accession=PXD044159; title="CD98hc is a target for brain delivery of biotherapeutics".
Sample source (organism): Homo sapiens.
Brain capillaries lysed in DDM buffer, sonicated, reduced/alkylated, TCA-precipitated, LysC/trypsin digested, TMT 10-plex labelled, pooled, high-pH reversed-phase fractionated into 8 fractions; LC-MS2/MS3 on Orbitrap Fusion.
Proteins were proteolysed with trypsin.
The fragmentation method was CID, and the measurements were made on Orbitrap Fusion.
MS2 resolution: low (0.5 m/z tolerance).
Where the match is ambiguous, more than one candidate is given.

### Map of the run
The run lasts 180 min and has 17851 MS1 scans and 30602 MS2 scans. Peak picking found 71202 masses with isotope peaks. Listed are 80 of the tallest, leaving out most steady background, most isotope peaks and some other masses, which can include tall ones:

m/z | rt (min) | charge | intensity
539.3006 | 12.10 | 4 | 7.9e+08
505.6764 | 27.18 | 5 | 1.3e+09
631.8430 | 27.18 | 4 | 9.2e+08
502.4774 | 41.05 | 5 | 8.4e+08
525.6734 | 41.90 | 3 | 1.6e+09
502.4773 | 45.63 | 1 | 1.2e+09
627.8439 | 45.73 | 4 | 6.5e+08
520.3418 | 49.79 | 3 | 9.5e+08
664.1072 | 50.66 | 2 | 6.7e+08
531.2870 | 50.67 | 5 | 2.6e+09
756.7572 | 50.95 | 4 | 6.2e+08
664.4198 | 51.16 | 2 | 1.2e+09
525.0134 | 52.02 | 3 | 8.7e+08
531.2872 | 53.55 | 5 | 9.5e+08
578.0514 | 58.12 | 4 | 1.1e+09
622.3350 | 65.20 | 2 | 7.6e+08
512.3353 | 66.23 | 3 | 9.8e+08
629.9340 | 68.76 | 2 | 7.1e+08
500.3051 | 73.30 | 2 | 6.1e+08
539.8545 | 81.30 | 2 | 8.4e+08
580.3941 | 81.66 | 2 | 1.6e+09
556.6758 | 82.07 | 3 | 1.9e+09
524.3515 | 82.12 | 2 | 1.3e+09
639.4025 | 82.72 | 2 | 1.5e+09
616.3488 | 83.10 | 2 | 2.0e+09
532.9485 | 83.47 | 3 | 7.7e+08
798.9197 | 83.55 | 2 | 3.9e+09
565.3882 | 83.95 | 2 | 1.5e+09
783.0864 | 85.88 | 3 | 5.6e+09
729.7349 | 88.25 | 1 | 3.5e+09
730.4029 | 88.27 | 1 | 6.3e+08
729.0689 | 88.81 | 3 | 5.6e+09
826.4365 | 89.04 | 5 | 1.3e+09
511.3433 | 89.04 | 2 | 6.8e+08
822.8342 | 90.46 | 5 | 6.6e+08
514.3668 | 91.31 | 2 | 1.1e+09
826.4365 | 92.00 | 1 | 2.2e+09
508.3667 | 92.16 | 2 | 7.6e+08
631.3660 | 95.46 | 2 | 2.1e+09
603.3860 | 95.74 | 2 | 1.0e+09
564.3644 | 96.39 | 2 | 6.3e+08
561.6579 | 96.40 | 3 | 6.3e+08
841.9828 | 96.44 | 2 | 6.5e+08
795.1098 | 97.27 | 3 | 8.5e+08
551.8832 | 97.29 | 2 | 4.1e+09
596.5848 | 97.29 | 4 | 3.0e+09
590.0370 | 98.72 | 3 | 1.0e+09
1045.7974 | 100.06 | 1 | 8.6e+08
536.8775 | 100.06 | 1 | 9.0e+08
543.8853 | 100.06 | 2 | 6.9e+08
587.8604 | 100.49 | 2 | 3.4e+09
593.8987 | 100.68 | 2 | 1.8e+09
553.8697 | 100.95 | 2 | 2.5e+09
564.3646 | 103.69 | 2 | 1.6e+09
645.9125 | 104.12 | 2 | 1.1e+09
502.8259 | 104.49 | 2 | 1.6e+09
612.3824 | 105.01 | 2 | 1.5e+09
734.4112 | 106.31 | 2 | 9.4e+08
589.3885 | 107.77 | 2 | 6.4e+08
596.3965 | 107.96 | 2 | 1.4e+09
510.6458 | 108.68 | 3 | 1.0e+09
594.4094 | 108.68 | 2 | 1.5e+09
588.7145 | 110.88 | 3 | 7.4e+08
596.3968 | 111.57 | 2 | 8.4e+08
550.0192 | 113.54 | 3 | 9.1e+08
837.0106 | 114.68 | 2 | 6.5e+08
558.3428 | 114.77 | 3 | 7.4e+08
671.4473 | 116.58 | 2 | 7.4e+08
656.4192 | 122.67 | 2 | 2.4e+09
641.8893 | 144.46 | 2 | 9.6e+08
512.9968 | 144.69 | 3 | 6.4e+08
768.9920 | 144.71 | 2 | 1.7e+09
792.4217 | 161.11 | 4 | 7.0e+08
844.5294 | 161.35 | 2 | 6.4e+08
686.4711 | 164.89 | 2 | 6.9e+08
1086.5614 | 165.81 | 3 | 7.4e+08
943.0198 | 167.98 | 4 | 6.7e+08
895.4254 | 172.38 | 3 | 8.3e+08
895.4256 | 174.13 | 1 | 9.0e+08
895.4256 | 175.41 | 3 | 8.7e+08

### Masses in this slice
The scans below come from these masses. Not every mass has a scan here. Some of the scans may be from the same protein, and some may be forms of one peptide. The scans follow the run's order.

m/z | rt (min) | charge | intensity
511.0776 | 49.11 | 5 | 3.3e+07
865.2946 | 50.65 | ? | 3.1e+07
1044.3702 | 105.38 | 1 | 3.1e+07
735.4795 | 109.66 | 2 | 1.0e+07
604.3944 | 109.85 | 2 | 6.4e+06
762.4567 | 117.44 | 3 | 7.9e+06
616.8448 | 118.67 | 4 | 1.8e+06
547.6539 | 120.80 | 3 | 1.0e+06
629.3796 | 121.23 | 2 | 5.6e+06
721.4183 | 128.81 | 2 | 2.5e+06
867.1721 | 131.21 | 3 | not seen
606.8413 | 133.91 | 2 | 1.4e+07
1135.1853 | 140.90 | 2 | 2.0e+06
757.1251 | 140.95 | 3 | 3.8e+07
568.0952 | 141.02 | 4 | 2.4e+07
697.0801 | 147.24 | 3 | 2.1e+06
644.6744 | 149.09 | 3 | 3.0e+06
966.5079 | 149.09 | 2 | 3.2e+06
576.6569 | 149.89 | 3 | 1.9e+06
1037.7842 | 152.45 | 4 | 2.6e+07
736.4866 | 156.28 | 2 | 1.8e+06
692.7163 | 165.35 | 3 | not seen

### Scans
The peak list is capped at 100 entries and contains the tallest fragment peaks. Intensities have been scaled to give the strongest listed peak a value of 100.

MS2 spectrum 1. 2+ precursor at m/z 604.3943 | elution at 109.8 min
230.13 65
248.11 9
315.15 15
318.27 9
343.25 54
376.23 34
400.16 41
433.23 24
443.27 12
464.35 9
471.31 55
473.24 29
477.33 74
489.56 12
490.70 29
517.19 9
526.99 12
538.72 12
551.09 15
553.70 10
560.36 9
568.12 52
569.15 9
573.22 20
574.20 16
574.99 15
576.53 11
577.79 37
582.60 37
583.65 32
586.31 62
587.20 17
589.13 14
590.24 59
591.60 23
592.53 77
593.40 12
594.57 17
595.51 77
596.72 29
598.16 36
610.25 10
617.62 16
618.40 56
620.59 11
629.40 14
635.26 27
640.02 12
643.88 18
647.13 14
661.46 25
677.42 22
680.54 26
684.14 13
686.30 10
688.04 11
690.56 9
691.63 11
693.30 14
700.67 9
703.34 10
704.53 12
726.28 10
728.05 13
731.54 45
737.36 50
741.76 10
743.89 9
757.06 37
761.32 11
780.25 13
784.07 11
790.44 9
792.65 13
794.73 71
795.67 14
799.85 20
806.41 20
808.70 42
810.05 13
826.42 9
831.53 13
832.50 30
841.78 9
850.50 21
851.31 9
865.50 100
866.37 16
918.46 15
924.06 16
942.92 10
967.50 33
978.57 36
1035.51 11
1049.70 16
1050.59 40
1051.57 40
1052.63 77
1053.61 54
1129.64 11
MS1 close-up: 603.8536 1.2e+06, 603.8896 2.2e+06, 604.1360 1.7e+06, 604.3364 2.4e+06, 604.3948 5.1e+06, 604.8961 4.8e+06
Peak assignments: 315.15: a(1) | 343.25: b(1) | 376.23: y(1) | 400.16: b(2) | 443.27: a(3) | 471.31: b(3) | 477.33: y(2) | 590.24: y(3) | 595.51: precursor-H2O^2+ | 618.40: b(4) | 731.54: b(5) | 737.36: y(4) | 808.70: y(5) | 832.50: b(6) | 865.50: y(6) | 866.37: y(6) 13C
Proposed sequence: (+229.16)-LGAFITK(+229.16)
Estimated confidence: 50%
Not ruled out: (+229.16)-LGAFLTK(+229.16) (50%)

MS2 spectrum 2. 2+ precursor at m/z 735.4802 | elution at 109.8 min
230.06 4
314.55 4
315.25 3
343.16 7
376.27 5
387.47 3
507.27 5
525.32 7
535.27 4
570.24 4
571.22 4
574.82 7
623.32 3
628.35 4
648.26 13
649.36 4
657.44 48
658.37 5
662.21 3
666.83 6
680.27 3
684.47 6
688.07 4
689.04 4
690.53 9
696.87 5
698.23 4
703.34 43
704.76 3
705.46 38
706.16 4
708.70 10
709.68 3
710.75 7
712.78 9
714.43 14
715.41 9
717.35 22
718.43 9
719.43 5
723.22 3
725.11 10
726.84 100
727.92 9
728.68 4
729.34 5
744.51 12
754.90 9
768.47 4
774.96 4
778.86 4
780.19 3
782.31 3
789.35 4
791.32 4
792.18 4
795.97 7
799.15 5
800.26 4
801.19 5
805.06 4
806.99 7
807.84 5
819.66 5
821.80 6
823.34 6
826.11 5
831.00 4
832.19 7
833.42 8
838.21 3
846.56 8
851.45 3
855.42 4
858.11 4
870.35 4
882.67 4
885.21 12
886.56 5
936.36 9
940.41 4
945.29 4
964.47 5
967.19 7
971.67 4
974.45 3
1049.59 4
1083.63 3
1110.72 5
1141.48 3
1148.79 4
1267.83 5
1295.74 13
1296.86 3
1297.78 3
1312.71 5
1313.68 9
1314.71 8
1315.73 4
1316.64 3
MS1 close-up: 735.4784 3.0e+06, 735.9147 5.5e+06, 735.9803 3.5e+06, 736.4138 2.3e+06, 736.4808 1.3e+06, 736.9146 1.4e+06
Peak assignments: 315.25: a(1) | 343.16: b(1) | 570.24: b(3) | 726.84: precursor-H2O^2+ | 744.51: y(6) | 936.36: b(6) | 1049.59: b(7) | 1148.79: b(8) | 1295.74: b(9) | 1296.86: b(9) 13C
Proposed sequence: (+229.16)-LINRPIIVFR
Estimated confidence: 99%

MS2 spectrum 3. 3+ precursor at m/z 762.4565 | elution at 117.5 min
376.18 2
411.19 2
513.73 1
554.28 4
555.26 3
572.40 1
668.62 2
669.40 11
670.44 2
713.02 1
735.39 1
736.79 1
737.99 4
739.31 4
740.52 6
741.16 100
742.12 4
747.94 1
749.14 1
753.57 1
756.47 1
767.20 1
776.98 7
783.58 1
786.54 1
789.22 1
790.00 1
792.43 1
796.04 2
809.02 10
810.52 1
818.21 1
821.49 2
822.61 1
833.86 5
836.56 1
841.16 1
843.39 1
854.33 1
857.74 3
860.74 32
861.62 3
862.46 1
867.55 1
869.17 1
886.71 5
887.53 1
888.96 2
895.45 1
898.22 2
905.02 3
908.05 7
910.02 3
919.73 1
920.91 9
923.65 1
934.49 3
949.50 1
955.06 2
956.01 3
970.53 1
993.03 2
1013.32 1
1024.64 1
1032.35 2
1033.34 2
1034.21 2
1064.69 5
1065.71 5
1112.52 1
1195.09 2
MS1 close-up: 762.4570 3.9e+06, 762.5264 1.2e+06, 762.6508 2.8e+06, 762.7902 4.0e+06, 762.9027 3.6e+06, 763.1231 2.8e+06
Peak assignments: 669.40: y(4) | 670.44: y(4) 13C | 809.02: b(10)^2+ | 857.74: b(11)^2+ | 993.03: y(13)^2+
Proposed sequence: (+229.16)-AFTSLSLYM(+15.99)K(+229.16)PPVK(+229.16)
Estimated confidence: 99%

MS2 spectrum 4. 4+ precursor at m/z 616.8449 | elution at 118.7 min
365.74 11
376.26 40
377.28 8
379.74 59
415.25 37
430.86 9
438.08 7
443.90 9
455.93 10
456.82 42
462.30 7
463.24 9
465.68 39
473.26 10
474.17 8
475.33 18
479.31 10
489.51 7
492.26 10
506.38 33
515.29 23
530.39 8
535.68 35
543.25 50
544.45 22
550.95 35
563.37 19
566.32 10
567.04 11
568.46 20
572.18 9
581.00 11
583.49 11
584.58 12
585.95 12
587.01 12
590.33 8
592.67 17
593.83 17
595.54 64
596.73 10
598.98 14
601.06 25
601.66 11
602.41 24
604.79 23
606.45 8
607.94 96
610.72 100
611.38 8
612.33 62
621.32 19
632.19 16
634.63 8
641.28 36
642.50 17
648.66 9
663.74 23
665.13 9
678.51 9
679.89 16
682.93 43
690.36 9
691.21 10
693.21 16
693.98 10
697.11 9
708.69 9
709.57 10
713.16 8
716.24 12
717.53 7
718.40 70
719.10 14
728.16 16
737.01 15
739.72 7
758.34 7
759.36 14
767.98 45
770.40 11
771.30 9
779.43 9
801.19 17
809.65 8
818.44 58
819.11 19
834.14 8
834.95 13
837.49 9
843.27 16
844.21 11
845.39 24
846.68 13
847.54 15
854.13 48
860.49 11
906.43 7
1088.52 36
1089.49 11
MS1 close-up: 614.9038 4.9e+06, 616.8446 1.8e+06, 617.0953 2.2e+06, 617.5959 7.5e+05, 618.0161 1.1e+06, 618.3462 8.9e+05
Peak assignments: 376.26: y(1) | 377.28: y(1) 13C | 379.74: b(4)^2+ | 415.25: b(5)^2+ | 465.68: b(6)^2+ | 475.33: y(2) | 550.95: b(8)^2+ | 601.66: b(9)^2+ | 612.33: y(3) | 621.32: b(3) | 682.93: y(9)^2+ | 718.40: y(10)^2+ | 758.34: b(4) | 759.36: y(4) | 767.98: y(11)^2+ | 818.44: y(12)^2+ | 854.13: y(13)^2+ | 906.43: y(5)
Proposed sequence: (+229.16)-IMFHATVATQTQFFHVK(+229.16)
Estimated confidence: 99%

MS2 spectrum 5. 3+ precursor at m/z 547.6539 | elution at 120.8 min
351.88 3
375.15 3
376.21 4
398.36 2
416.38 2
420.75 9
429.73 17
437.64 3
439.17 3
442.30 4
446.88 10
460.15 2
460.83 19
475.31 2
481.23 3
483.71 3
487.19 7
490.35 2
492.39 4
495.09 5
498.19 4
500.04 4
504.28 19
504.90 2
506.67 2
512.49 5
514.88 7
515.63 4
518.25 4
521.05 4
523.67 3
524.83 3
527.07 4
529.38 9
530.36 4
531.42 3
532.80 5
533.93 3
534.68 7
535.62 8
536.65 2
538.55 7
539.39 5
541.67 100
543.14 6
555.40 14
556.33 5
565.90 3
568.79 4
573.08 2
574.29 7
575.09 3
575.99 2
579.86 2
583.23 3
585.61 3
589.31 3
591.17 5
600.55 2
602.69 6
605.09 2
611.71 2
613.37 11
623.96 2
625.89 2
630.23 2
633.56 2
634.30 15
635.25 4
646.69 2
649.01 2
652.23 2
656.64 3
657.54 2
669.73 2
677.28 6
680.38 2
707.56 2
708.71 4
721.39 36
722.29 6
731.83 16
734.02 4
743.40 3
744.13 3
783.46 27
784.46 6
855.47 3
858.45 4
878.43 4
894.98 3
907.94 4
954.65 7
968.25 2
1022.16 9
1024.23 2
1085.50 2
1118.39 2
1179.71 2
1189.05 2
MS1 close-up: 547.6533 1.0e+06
Peak assignments: 420.75: y(7)-H2O^2+ | 429.73: y(7)^2+ | 442.30: b(2) | 460.83: b(6)^2+ | 504.28: b(7)^2+ | 541.67: precursor-H2O^3+ | 555.40: b(3) | 556.33: b(3) 13C | 613.37: b(9)^2+ | 634.30: y(5) | 635.25: y(5) 13C | 721.39: y(6) | 722.29: y(6) 13C | 783.46: b(5) | 784.46: b(5) 13C | 858.45: y(7)
Proposed sequence: (+229.16)-IVLPMHSFAQLR
Estimated confidence: 99%

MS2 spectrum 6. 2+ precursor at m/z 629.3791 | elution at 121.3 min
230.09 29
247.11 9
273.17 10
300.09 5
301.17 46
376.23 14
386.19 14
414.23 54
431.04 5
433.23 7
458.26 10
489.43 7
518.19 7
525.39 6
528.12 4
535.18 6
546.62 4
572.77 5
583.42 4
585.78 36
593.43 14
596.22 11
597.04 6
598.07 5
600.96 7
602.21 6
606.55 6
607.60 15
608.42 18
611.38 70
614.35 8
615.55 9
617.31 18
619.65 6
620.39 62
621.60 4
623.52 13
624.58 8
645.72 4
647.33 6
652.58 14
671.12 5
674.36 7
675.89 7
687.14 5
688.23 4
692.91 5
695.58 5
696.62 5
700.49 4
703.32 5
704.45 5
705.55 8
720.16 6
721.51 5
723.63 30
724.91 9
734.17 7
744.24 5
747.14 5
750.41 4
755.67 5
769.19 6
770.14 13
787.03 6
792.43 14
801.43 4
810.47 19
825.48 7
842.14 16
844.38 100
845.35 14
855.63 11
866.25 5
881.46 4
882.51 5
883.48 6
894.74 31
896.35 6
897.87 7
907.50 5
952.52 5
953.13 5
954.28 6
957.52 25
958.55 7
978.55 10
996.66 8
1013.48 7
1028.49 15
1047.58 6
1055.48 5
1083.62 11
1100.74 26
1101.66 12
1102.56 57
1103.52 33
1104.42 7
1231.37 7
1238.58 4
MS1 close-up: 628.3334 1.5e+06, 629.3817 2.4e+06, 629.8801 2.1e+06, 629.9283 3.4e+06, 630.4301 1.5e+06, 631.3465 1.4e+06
Peak assignments: 273.17: a(1) | 301.17: b(1) | 386.19: a(2) | 414.23: b(2) | 518.19: y(4)-NH3 | 535.18: y(4) | 617.31: y(5)-NH3 | 620.39: precursor-H2O^2+ | 705.55: b(5)-H2O | 792.43: b(6)-H2O | 810.47: b(6) | 844.38: y(7) | 845.35: y(7) 13C | 957.52: y(8) | 958.55: y(8) 13C | 978.55: b(7)-H2O | 996.66: b(7) | 1083.62: b(8)
Proposed sequence: (+229.16)-ALPLVSWSR
Estimated confidence: 99%

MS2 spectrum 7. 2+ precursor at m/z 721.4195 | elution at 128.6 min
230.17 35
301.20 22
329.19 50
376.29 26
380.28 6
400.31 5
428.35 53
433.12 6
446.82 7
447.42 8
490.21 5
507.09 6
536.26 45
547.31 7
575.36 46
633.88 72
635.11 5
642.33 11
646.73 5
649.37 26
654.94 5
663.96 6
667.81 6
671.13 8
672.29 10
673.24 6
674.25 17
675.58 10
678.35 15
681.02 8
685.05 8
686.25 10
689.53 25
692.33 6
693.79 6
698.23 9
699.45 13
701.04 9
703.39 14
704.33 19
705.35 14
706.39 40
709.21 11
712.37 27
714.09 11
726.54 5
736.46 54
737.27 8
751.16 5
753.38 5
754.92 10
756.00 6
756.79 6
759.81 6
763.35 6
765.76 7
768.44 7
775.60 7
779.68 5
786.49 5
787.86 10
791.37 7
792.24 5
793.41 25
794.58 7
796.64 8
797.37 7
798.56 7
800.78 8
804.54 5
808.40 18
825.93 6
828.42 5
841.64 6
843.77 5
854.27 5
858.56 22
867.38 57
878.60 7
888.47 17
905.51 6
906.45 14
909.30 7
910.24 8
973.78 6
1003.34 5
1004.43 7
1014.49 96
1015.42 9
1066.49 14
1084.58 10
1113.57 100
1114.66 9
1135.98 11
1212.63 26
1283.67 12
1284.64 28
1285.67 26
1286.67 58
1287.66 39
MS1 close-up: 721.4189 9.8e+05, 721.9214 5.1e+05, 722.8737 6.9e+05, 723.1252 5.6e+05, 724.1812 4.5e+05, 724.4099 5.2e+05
Peak assignments: 301.20: a(1) | 329.19: b(1) | 376.29: y(1) | 400.31: a(2) | 428.35: b(2) | 536.26: y(2) | 547.31: a(3) | 575.36: b(3) | 649.37: y(3) | 678.35: a(4) | 706.39: b(4) | 712.37: precursor-H2O^2+ | 736.46: y(4) | 737.27: y(4) 13C | 793.41: b(5) | 794.58: b(5) 13C | 867.38: y(5) | 888.47: b(6)-H2O | 906.45: b(6) | 1014.49: y(6) | 1015.42: y(6) 13C | 1066.49: b(7) | 1113.57: y(7) | 1114.66: y(7) 13C
Proposed sequence: (+229.16)-VVFMSLC(+57.02)K(+229.16)
Estimated confidence: 99%

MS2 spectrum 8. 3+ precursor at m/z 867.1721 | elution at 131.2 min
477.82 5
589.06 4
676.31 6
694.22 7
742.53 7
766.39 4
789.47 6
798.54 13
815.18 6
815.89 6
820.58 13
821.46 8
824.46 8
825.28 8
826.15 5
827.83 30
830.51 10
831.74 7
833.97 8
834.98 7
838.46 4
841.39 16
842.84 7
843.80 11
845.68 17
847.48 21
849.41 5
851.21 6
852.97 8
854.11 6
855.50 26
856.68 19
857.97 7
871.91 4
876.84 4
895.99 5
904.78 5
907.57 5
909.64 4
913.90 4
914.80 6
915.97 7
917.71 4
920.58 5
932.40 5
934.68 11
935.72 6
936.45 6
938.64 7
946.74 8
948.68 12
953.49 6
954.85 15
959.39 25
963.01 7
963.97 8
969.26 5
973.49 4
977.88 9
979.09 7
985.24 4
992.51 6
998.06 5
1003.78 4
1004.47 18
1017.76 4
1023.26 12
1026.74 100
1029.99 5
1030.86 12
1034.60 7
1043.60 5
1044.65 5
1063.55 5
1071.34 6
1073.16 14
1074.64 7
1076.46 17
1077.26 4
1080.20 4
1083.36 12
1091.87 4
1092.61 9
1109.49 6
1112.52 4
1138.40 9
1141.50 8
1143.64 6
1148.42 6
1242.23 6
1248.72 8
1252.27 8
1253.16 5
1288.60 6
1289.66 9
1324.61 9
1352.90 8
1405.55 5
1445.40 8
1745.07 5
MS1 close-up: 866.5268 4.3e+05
Peak assignments: 676.31: y(3) | 742.53: b(6) | 798.54: b(15)^2+ | 841.39: b(7) | 855.50: b(17)^2+ | 1004.47: y(7) | 1030.86: b(20)^2+ | 1112.52: b(21)^2+ | 1288.60: y(10)
Proposed sequence: (+229.16)-GITAAVVINGSVANVGGTLHYK(+229.16)
Estimated confidence: 90%

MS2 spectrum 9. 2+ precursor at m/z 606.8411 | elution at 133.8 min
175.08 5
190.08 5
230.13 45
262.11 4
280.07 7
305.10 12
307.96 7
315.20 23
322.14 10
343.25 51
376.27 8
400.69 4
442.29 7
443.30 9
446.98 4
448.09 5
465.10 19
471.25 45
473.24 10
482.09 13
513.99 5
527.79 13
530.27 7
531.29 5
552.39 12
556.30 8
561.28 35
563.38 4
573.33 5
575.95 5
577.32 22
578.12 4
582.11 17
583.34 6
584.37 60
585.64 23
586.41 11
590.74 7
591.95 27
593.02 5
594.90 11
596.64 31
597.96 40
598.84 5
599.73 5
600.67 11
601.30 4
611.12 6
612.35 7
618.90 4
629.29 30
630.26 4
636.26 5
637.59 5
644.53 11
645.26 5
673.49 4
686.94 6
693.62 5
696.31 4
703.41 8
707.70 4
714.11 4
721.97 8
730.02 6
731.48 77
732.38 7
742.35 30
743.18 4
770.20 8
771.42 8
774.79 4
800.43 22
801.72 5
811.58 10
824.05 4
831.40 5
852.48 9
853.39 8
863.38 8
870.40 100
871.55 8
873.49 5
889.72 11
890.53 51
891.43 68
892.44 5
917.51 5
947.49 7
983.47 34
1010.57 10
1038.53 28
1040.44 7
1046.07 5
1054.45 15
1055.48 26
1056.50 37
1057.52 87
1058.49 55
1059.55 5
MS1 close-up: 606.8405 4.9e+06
Peak assignments: 175.08: y(1) | 305.10: y(2)-NH3 | 315.20: a(1) | 322.14: y(2) | 343.25: b(1) | 443.30: a(2) | 465.10: y(3)-NH3 | 471.25: b(2) | 482.09: y(3) | 556.30: a(3) | 584.37: b(3) | 597.96: precursor-H2O^2+ | 629.29: y(4) | 630.26: y(4) 13C | 703.41: a(4) | 731.48: b(4) | 732.38: b(4) 13C | 742.35: y(5) | 743.18: y(5) 13C | 870.40: y(6) | 871.55: y(6) 13C | 873.49: b(5)-H2O | 891.43: b(5) | 892.44: b(5) 13C | 1010.57: a(6) | 1038.53: b(6)
Proposed sequence: (+229.16)-LQLFC(+57.02)FR
Estimated confidence: 99%

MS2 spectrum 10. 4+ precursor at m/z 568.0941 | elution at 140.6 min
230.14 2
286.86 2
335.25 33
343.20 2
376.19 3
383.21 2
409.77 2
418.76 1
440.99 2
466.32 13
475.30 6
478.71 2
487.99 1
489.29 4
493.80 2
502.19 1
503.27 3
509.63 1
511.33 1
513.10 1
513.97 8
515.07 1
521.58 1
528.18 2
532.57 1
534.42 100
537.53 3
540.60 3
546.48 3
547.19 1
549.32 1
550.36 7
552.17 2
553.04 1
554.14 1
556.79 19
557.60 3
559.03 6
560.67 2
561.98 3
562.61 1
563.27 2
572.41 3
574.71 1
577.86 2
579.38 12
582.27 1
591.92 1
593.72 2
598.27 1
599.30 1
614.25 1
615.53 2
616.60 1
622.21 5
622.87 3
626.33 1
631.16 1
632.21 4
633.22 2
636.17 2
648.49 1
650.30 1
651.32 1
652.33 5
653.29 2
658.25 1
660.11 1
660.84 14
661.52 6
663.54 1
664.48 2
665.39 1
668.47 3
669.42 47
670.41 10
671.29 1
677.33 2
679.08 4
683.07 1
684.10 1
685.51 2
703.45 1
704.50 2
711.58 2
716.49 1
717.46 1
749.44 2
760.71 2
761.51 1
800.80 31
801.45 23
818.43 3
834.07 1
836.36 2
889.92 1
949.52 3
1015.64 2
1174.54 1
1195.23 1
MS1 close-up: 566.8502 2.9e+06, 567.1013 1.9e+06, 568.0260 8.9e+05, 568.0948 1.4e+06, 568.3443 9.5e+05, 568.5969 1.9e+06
Peak assignments: 335.25: y(4)^2+ | 376.19: y(1) | 466.32: b(7)-H2O^2+ | 513.97: y(5)^2+ | 556.79: b(8)^2+ | 572.41: y(3) | 579.38: y(6)^2+ | 622.21: b(9)^2+ | 660.84: y(7)^2+ | 669.42: y(4) | 670.41: y(4) 13C | 800.80: b(10)^2+ | 818.43: b(6)-H2O | 949.52: b(7)
Proposed sequence: (+229.16)-AFTSLSLYMK(+229.16)PPVK(+229.16)
Estimated confidence: 99%

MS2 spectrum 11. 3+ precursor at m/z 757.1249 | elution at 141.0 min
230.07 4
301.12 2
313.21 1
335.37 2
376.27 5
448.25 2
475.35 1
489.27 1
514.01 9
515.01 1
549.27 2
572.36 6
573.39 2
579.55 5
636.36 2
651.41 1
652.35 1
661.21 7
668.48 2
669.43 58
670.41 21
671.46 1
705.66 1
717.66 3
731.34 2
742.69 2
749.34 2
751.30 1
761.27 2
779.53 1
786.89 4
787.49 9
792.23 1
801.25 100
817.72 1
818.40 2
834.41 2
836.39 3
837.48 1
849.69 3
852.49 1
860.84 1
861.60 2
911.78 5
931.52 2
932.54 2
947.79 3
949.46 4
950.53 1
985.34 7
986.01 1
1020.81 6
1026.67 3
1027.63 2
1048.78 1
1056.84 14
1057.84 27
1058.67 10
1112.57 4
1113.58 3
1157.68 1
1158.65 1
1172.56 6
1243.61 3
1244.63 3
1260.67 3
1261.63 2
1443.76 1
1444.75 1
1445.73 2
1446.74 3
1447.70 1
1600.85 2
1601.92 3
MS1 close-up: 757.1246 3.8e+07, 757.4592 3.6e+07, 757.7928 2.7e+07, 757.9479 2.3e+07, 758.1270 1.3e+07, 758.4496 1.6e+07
The same neutral mass as scan 10, in a different charge state and at about the same time. The peaks in common include scan 10's b(7), b(10)^2+, y(1), y(3), y(4), y(5)^2+ and y(6)^2+.
Peak assignments: 376.27: y(1) | 448.25: b(2) | 514.01: y(5)^2+ | 572.36: y(3) | 573.39: y(3) 13C | 579.55: y(6)^2+ | 669.43: y(4) | 670.41: y(4) 13C | 717.66: y(8)^2+ | 749.34: b(5) | 801.25: b(10)^2+ | 818.40: b(6)-H2O | 836.39: b(6) | 837.48: b(6) 13C | 849.69: b(11)^2+ | 911.78: y(12)^2+ | 931.52: b(7)-H2O | 947.79: b(13)^2+ | 949.46: b(7) | 950.53: b(7) 13C | 985.34: y(13)^2+ | 1026.67: y(5) | 1027.63: y(5) 13C | 1112.57: b(8) | 1113.58: b(8) 13C | 1243.61: b(9) | 1244.63: b(9) 13C | 1600.85: b(10)
Proposed sequence: (+229.16)-AFTSLSLYMK(+229.16)PPVK(+229.16)
Estimated confidence: 99%

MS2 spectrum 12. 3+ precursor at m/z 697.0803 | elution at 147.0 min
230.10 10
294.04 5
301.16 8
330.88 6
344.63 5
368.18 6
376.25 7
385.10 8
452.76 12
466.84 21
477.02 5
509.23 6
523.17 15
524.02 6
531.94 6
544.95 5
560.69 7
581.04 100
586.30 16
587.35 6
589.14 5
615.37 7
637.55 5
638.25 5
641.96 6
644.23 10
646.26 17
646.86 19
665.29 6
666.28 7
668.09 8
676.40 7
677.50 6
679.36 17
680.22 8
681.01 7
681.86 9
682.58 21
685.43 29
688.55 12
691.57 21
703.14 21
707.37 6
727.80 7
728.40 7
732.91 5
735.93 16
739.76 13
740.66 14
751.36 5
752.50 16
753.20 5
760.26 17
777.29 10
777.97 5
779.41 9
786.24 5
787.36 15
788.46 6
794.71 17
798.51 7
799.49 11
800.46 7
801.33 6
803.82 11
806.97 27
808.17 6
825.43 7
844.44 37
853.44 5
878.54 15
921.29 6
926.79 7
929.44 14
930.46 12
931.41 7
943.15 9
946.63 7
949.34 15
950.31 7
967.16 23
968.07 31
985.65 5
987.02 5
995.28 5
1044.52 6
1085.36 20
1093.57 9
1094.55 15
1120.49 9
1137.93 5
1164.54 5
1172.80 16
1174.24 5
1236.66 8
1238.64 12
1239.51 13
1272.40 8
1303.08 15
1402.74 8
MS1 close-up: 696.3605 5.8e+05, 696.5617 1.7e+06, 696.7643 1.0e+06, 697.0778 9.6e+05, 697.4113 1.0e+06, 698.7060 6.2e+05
Peak assignments: 466.84: b(4)^2+ | 523.17: y(9)^2+ or b(5)^2+ | 581.04: b(6)^2+ | 646.86: b(7)^2+ | 685.43: y(6) | 688.55: b(2) | 703.14: b(8)^2+ | 760.26: b(9)^2+ | 798.51: y(7) | 803.82: b(10)^2+ | 844.44: b(11)-H2O^2+ or b(11)-NH3^2+ | 929.44: y(8) | 1044.52: y(9)
Proposed sequence: (+229.16)-K(+229.16)TPFIDMINSVPLR
Estimated confidence: 99%

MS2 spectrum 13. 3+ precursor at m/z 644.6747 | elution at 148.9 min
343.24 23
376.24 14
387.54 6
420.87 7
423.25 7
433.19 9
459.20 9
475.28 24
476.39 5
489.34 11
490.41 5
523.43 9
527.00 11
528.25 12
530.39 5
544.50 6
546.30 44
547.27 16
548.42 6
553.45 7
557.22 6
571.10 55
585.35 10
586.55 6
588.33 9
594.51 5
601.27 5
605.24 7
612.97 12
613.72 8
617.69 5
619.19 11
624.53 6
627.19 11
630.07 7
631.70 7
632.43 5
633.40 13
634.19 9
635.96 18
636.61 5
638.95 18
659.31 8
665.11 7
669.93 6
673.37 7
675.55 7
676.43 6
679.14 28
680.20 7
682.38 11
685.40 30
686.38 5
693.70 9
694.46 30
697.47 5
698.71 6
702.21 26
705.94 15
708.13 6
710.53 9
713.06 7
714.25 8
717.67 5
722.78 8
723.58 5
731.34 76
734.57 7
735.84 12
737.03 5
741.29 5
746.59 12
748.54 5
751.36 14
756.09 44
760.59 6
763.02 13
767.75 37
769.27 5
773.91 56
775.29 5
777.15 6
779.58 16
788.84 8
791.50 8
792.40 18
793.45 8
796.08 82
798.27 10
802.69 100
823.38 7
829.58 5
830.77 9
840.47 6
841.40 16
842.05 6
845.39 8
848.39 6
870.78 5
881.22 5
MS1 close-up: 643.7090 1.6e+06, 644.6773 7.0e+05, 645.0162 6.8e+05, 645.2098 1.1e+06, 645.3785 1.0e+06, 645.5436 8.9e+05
Peak assignments: 489.34: y(5) | 490.41: y(5) 13C | 528.25: y(6)-H2O | 530.39: b(2) | 546.30: y(6) | 547.27: y(6) 13C | 571.10: b(7)^2+ | 638.95: precursor-H2O^3+ | 702.21: y(13)^2+ | 741.29: b(4) | 779.58: b(12)^2+ | 792.40: y(8) | 793.45: y(8) 13C | 840.47: b(5)
Proposed sequence: (+229.16)-WNPNVNWFVGGGSIR
Estimated confidence: 90%

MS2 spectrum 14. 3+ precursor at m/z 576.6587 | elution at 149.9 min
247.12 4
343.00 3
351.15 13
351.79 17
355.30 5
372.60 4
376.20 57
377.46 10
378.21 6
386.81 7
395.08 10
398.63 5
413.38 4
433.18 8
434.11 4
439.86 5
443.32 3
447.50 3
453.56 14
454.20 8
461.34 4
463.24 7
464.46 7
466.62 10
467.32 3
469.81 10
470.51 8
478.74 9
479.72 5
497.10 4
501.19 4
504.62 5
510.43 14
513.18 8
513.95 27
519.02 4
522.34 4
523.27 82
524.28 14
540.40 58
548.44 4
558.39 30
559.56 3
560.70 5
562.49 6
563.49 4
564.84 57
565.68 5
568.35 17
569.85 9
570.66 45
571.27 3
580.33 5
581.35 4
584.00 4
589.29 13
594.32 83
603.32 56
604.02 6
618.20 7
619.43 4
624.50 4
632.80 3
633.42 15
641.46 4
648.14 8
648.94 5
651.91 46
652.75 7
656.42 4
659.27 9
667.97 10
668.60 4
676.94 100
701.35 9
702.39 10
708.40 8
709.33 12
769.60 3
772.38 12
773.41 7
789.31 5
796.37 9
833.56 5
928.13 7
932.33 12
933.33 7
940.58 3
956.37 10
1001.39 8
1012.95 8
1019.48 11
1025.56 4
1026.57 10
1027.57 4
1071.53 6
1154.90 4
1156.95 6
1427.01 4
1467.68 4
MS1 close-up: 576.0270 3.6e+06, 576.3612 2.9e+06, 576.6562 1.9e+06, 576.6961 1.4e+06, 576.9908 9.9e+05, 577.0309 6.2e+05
Peak assignments: 376.20: y(1) | 386.81: b(5)^2+ | 398.63: y(4)^2+ | 466.62: b(6)^2+ | 469.81: y(5)-H2O^2+ | 478.74: y(5)^2+ | 510.43: b(7)^2+ | 523.27: y(2) | 524.28: y(2) 13C | 558.39: b(3) | 559.56: b(3) 13C | 570.66: precursor-H2O^3+ | 594.32: b(8)-H2O^2+ | 603.32: b(8)^2+ | 659.27: b(4) | 667.97: b(9)-H2O^2+ | 676.94: b(9)^2+ | 709.33: y(3) | 772.38: b(5) | 773.41: b(5) 13C | 796.37: y(4) | 932.33: b(6) | 933.33: b(6) 13C | 956.37: y(5) | 1019.48: b(7)
Proposed sequence: (+229.16)-SLQTIC(+57.02)SWFK(+229.16)
Estimated confidence: 99%

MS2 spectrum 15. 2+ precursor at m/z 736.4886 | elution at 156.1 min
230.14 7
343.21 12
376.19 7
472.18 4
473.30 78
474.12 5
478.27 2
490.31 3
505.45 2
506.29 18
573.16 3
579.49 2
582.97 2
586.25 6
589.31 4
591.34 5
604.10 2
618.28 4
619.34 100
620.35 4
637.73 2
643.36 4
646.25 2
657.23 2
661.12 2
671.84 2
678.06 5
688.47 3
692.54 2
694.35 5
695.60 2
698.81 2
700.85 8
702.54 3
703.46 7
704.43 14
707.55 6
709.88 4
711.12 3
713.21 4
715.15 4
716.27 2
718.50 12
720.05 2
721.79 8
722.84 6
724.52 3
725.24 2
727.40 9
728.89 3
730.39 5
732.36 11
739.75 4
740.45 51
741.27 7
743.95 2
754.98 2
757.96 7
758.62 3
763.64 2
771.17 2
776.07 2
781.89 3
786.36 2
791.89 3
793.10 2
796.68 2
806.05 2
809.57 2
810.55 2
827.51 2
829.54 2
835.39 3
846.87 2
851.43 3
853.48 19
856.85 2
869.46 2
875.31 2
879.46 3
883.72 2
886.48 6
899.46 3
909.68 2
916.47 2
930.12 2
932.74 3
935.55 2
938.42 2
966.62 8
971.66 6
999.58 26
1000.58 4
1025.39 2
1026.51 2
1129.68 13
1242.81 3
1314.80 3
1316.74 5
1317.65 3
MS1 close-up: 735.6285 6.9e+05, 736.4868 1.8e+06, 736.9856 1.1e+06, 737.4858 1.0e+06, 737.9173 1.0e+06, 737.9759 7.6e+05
Peak assignments: 343.21: b(1) | 376.19: y(1) | 473.30: y(2) | 474.12: y(2) 13C | 478.27: a(2) | 506.29: b(2) | 591.34: a(3) | 619.34: b(3) | 620.35: b(3) 13C | 643.36: y(4) | 704.43: a(4) | 727.40: precursor-H2O^2+ | 732.36: b(4) | 740.45: y(5) | 741.27: y(5) 13C | 829.54: b(5) | 853.48: y(6) | 886.48: b(6) | 966.62: y(7) | 999.58: b(7) | 1000.58: b(7) 13C | 1129.68: y(8)
Proposed sequence: (+229.16)-LYIIPGIPK(+229.16)
Estimated confidence: 99%

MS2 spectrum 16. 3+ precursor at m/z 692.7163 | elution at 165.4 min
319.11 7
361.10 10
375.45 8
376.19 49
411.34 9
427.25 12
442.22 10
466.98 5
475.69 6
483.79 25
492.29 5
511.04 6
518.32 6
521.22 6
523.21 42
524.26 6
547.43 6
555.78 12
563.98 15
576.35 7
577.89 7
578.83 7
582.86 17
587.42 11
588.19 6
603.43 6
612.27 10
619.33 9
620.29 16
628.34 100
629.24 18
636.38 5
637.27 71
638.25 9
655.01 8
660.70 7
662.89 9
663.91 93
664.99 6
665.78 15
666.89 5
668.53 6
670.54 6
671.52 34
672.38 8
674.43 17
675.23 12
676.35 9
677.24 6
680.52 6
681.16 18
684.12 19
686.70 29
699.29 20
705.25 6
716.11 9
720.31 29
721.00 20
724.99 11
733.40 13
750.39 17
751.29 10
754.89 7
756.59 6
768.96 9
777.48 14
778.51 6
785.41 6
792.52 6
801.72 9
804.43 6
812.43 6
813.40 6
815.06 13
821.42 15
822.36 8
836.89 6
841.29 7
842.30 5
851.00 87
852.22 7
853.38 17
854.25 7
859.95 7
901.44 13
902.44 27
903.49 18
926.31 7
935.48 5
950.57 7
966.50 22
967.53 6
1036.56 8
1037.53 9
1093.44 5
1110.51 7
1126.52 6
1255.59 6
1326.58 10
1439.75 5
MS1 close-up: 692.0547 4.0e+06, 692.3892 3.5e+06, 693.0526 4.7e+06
Peak assignments: 319.11: y(3)^2+ | 376.19: y(1) | 411.34: y(5)^2+ | 442.22: b(2) | 475.69: y(6)^2+ | 483.79: b(6)^2+ | 523.21: y(2) | 524.26: y(2) 13C | 555.78: y(7)^2+ | 563.98: b(7)^2+ | 612.27: y(8)^2+ | 619.33: b(8)-H2O^2+ or y(3)-H2O | 620.29: y(3)-NH3 | 628.34: b(3) or b(8)^2+ | 637.27: y(3) | 638.25: y(3) 13C | 655.01: b(9)-H2O^2+ | 663.91: b(9)^2+ | 686.70: precursor-H2O^3+ | 720.31: b(10)^2+ | 724.99: y(10)^2+ | 750.39: y(4) | 751.29: y(4) 13C | 777.48: b(11)^2+ | 804.43: y(5)-NH3 | 821.42: y(5) | 822.36: y(5) 13C | 851.00: b(12)^2+ | 853.38: b(5) | 854.25: b(5) 13C | 950.57: y(6) | 966.50: b(6) | 967.53: b(6) 13C | 1093.44: y(7)-NH3 | 1110.51: y(7) | 1126.52: b(7) | 1255.59: b(8) | 1326.58: b(9) | 1439.75: b(10)
Proposed sequence: (+229.16)-VLWPQLC(+57.02)EALNM(+15.99)K(+229.16)
Estimated confidence: 99%

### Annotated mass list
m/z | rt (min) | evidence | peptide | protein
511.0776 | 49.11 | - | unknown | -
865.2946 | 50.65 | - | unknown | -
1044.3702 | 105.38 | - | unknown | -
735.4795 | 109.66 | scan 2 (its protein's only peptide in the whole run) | (+229.16)-LINRPIIVFR | FSCN1 (rests on one peptide)
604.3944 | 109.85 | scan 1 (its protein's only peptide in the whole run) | (+229.16)-LGAFITK(+229.16) (I or L uncertain) | MTERF3 (or a close relative) (rests on one peptide)
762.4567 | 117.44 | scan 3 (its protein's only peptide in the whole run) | (+229.16)-AFTSLSLYM(+15.99)K(+229.16)PPVK(+229.16) | LAMA4 (rests on one peptide)
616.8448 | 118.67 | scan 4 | (+229.16)-IMFHATVATQTQFFHVK(+229.16) | IFI16
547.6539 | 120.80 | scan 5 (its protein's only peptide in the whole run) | (+229.16)-IVLPMHSFAQLR | TRAPPC10 (rests on one peptide)
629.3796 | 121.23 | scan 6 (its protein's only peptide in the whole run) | (+229.16)-ALPLVSWSR | ARHGEF15 (rests on one peptide)
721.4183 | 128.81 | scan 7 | (+229.16)-VVFMSLC(+57.02)K(+229.16) | MAMDC2
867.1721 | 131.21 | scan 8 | (+229.16)-GITAAVVINGSVANVGGTLHYK(+229.16) | ACOT2
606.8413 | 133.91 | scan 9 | (+229.16)-LQLFC(+57.02)FR | IFI16
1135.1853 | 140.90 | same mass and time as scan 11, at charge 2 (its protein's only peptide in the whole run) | (+229.16)-AFTSLSLYMK(+229.16)PPVK(+229.16) | LAMA4 (rests on one peptide)
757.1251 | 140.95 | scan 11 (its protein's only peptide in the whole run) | (+229.16)-AFTSLSLYMK(+229.16)PPVK(+229.16) | LAMA4 (rests on one peptide)
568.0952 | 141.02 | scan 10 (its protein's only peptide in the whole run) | (+229.16)-AFTSLSLYMK(+229.16)PPVK(+229.16) | LAMA4 (rests on one peptide)
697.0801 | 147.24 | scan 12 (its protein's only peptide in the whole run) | (+229.16)-K(+229.16)TPFIDMINSVPLR | GBA2 (rests on one peptide)
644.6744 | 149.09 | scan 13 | (+229.16)-WNPNVNWFVGGGSIR | MAMDC2
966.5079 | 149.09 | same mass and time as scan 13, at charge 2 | (+229.16)-WNPNVNWFVGGGSIR | MAMDC2
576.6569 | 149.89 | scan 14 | (+229.16)-SLQTIC(+57.02)SWFK(+229.16) | UFSP2
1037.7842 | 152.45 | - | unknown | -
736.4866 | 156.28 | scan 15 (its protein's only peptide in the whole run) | (+229.16)-LYIIPGIPK(+229.16) | DCP2 (rests on one peptide)
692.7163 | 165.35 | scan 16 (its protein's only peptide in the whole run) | (+229.16)-VLWPQLC(+57.02)EALNM(+15.99)K(+229.16) | STAT5A (or a close relative) (rests on one peptide)

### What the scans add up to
- Scans 4 and 9: 2 peptides of Gamma-interferon-inducible protein 16 (IFI16, Q16666). These scans cover residues 227-243 and 362-368 of its 785 residues.
- Scans 7 and 13: 2 peptides of MAM domain-containing protein 2 (MAMDC2, Q7Z304). These scans cover residues 184-198 and 469-476 of its 686 residues.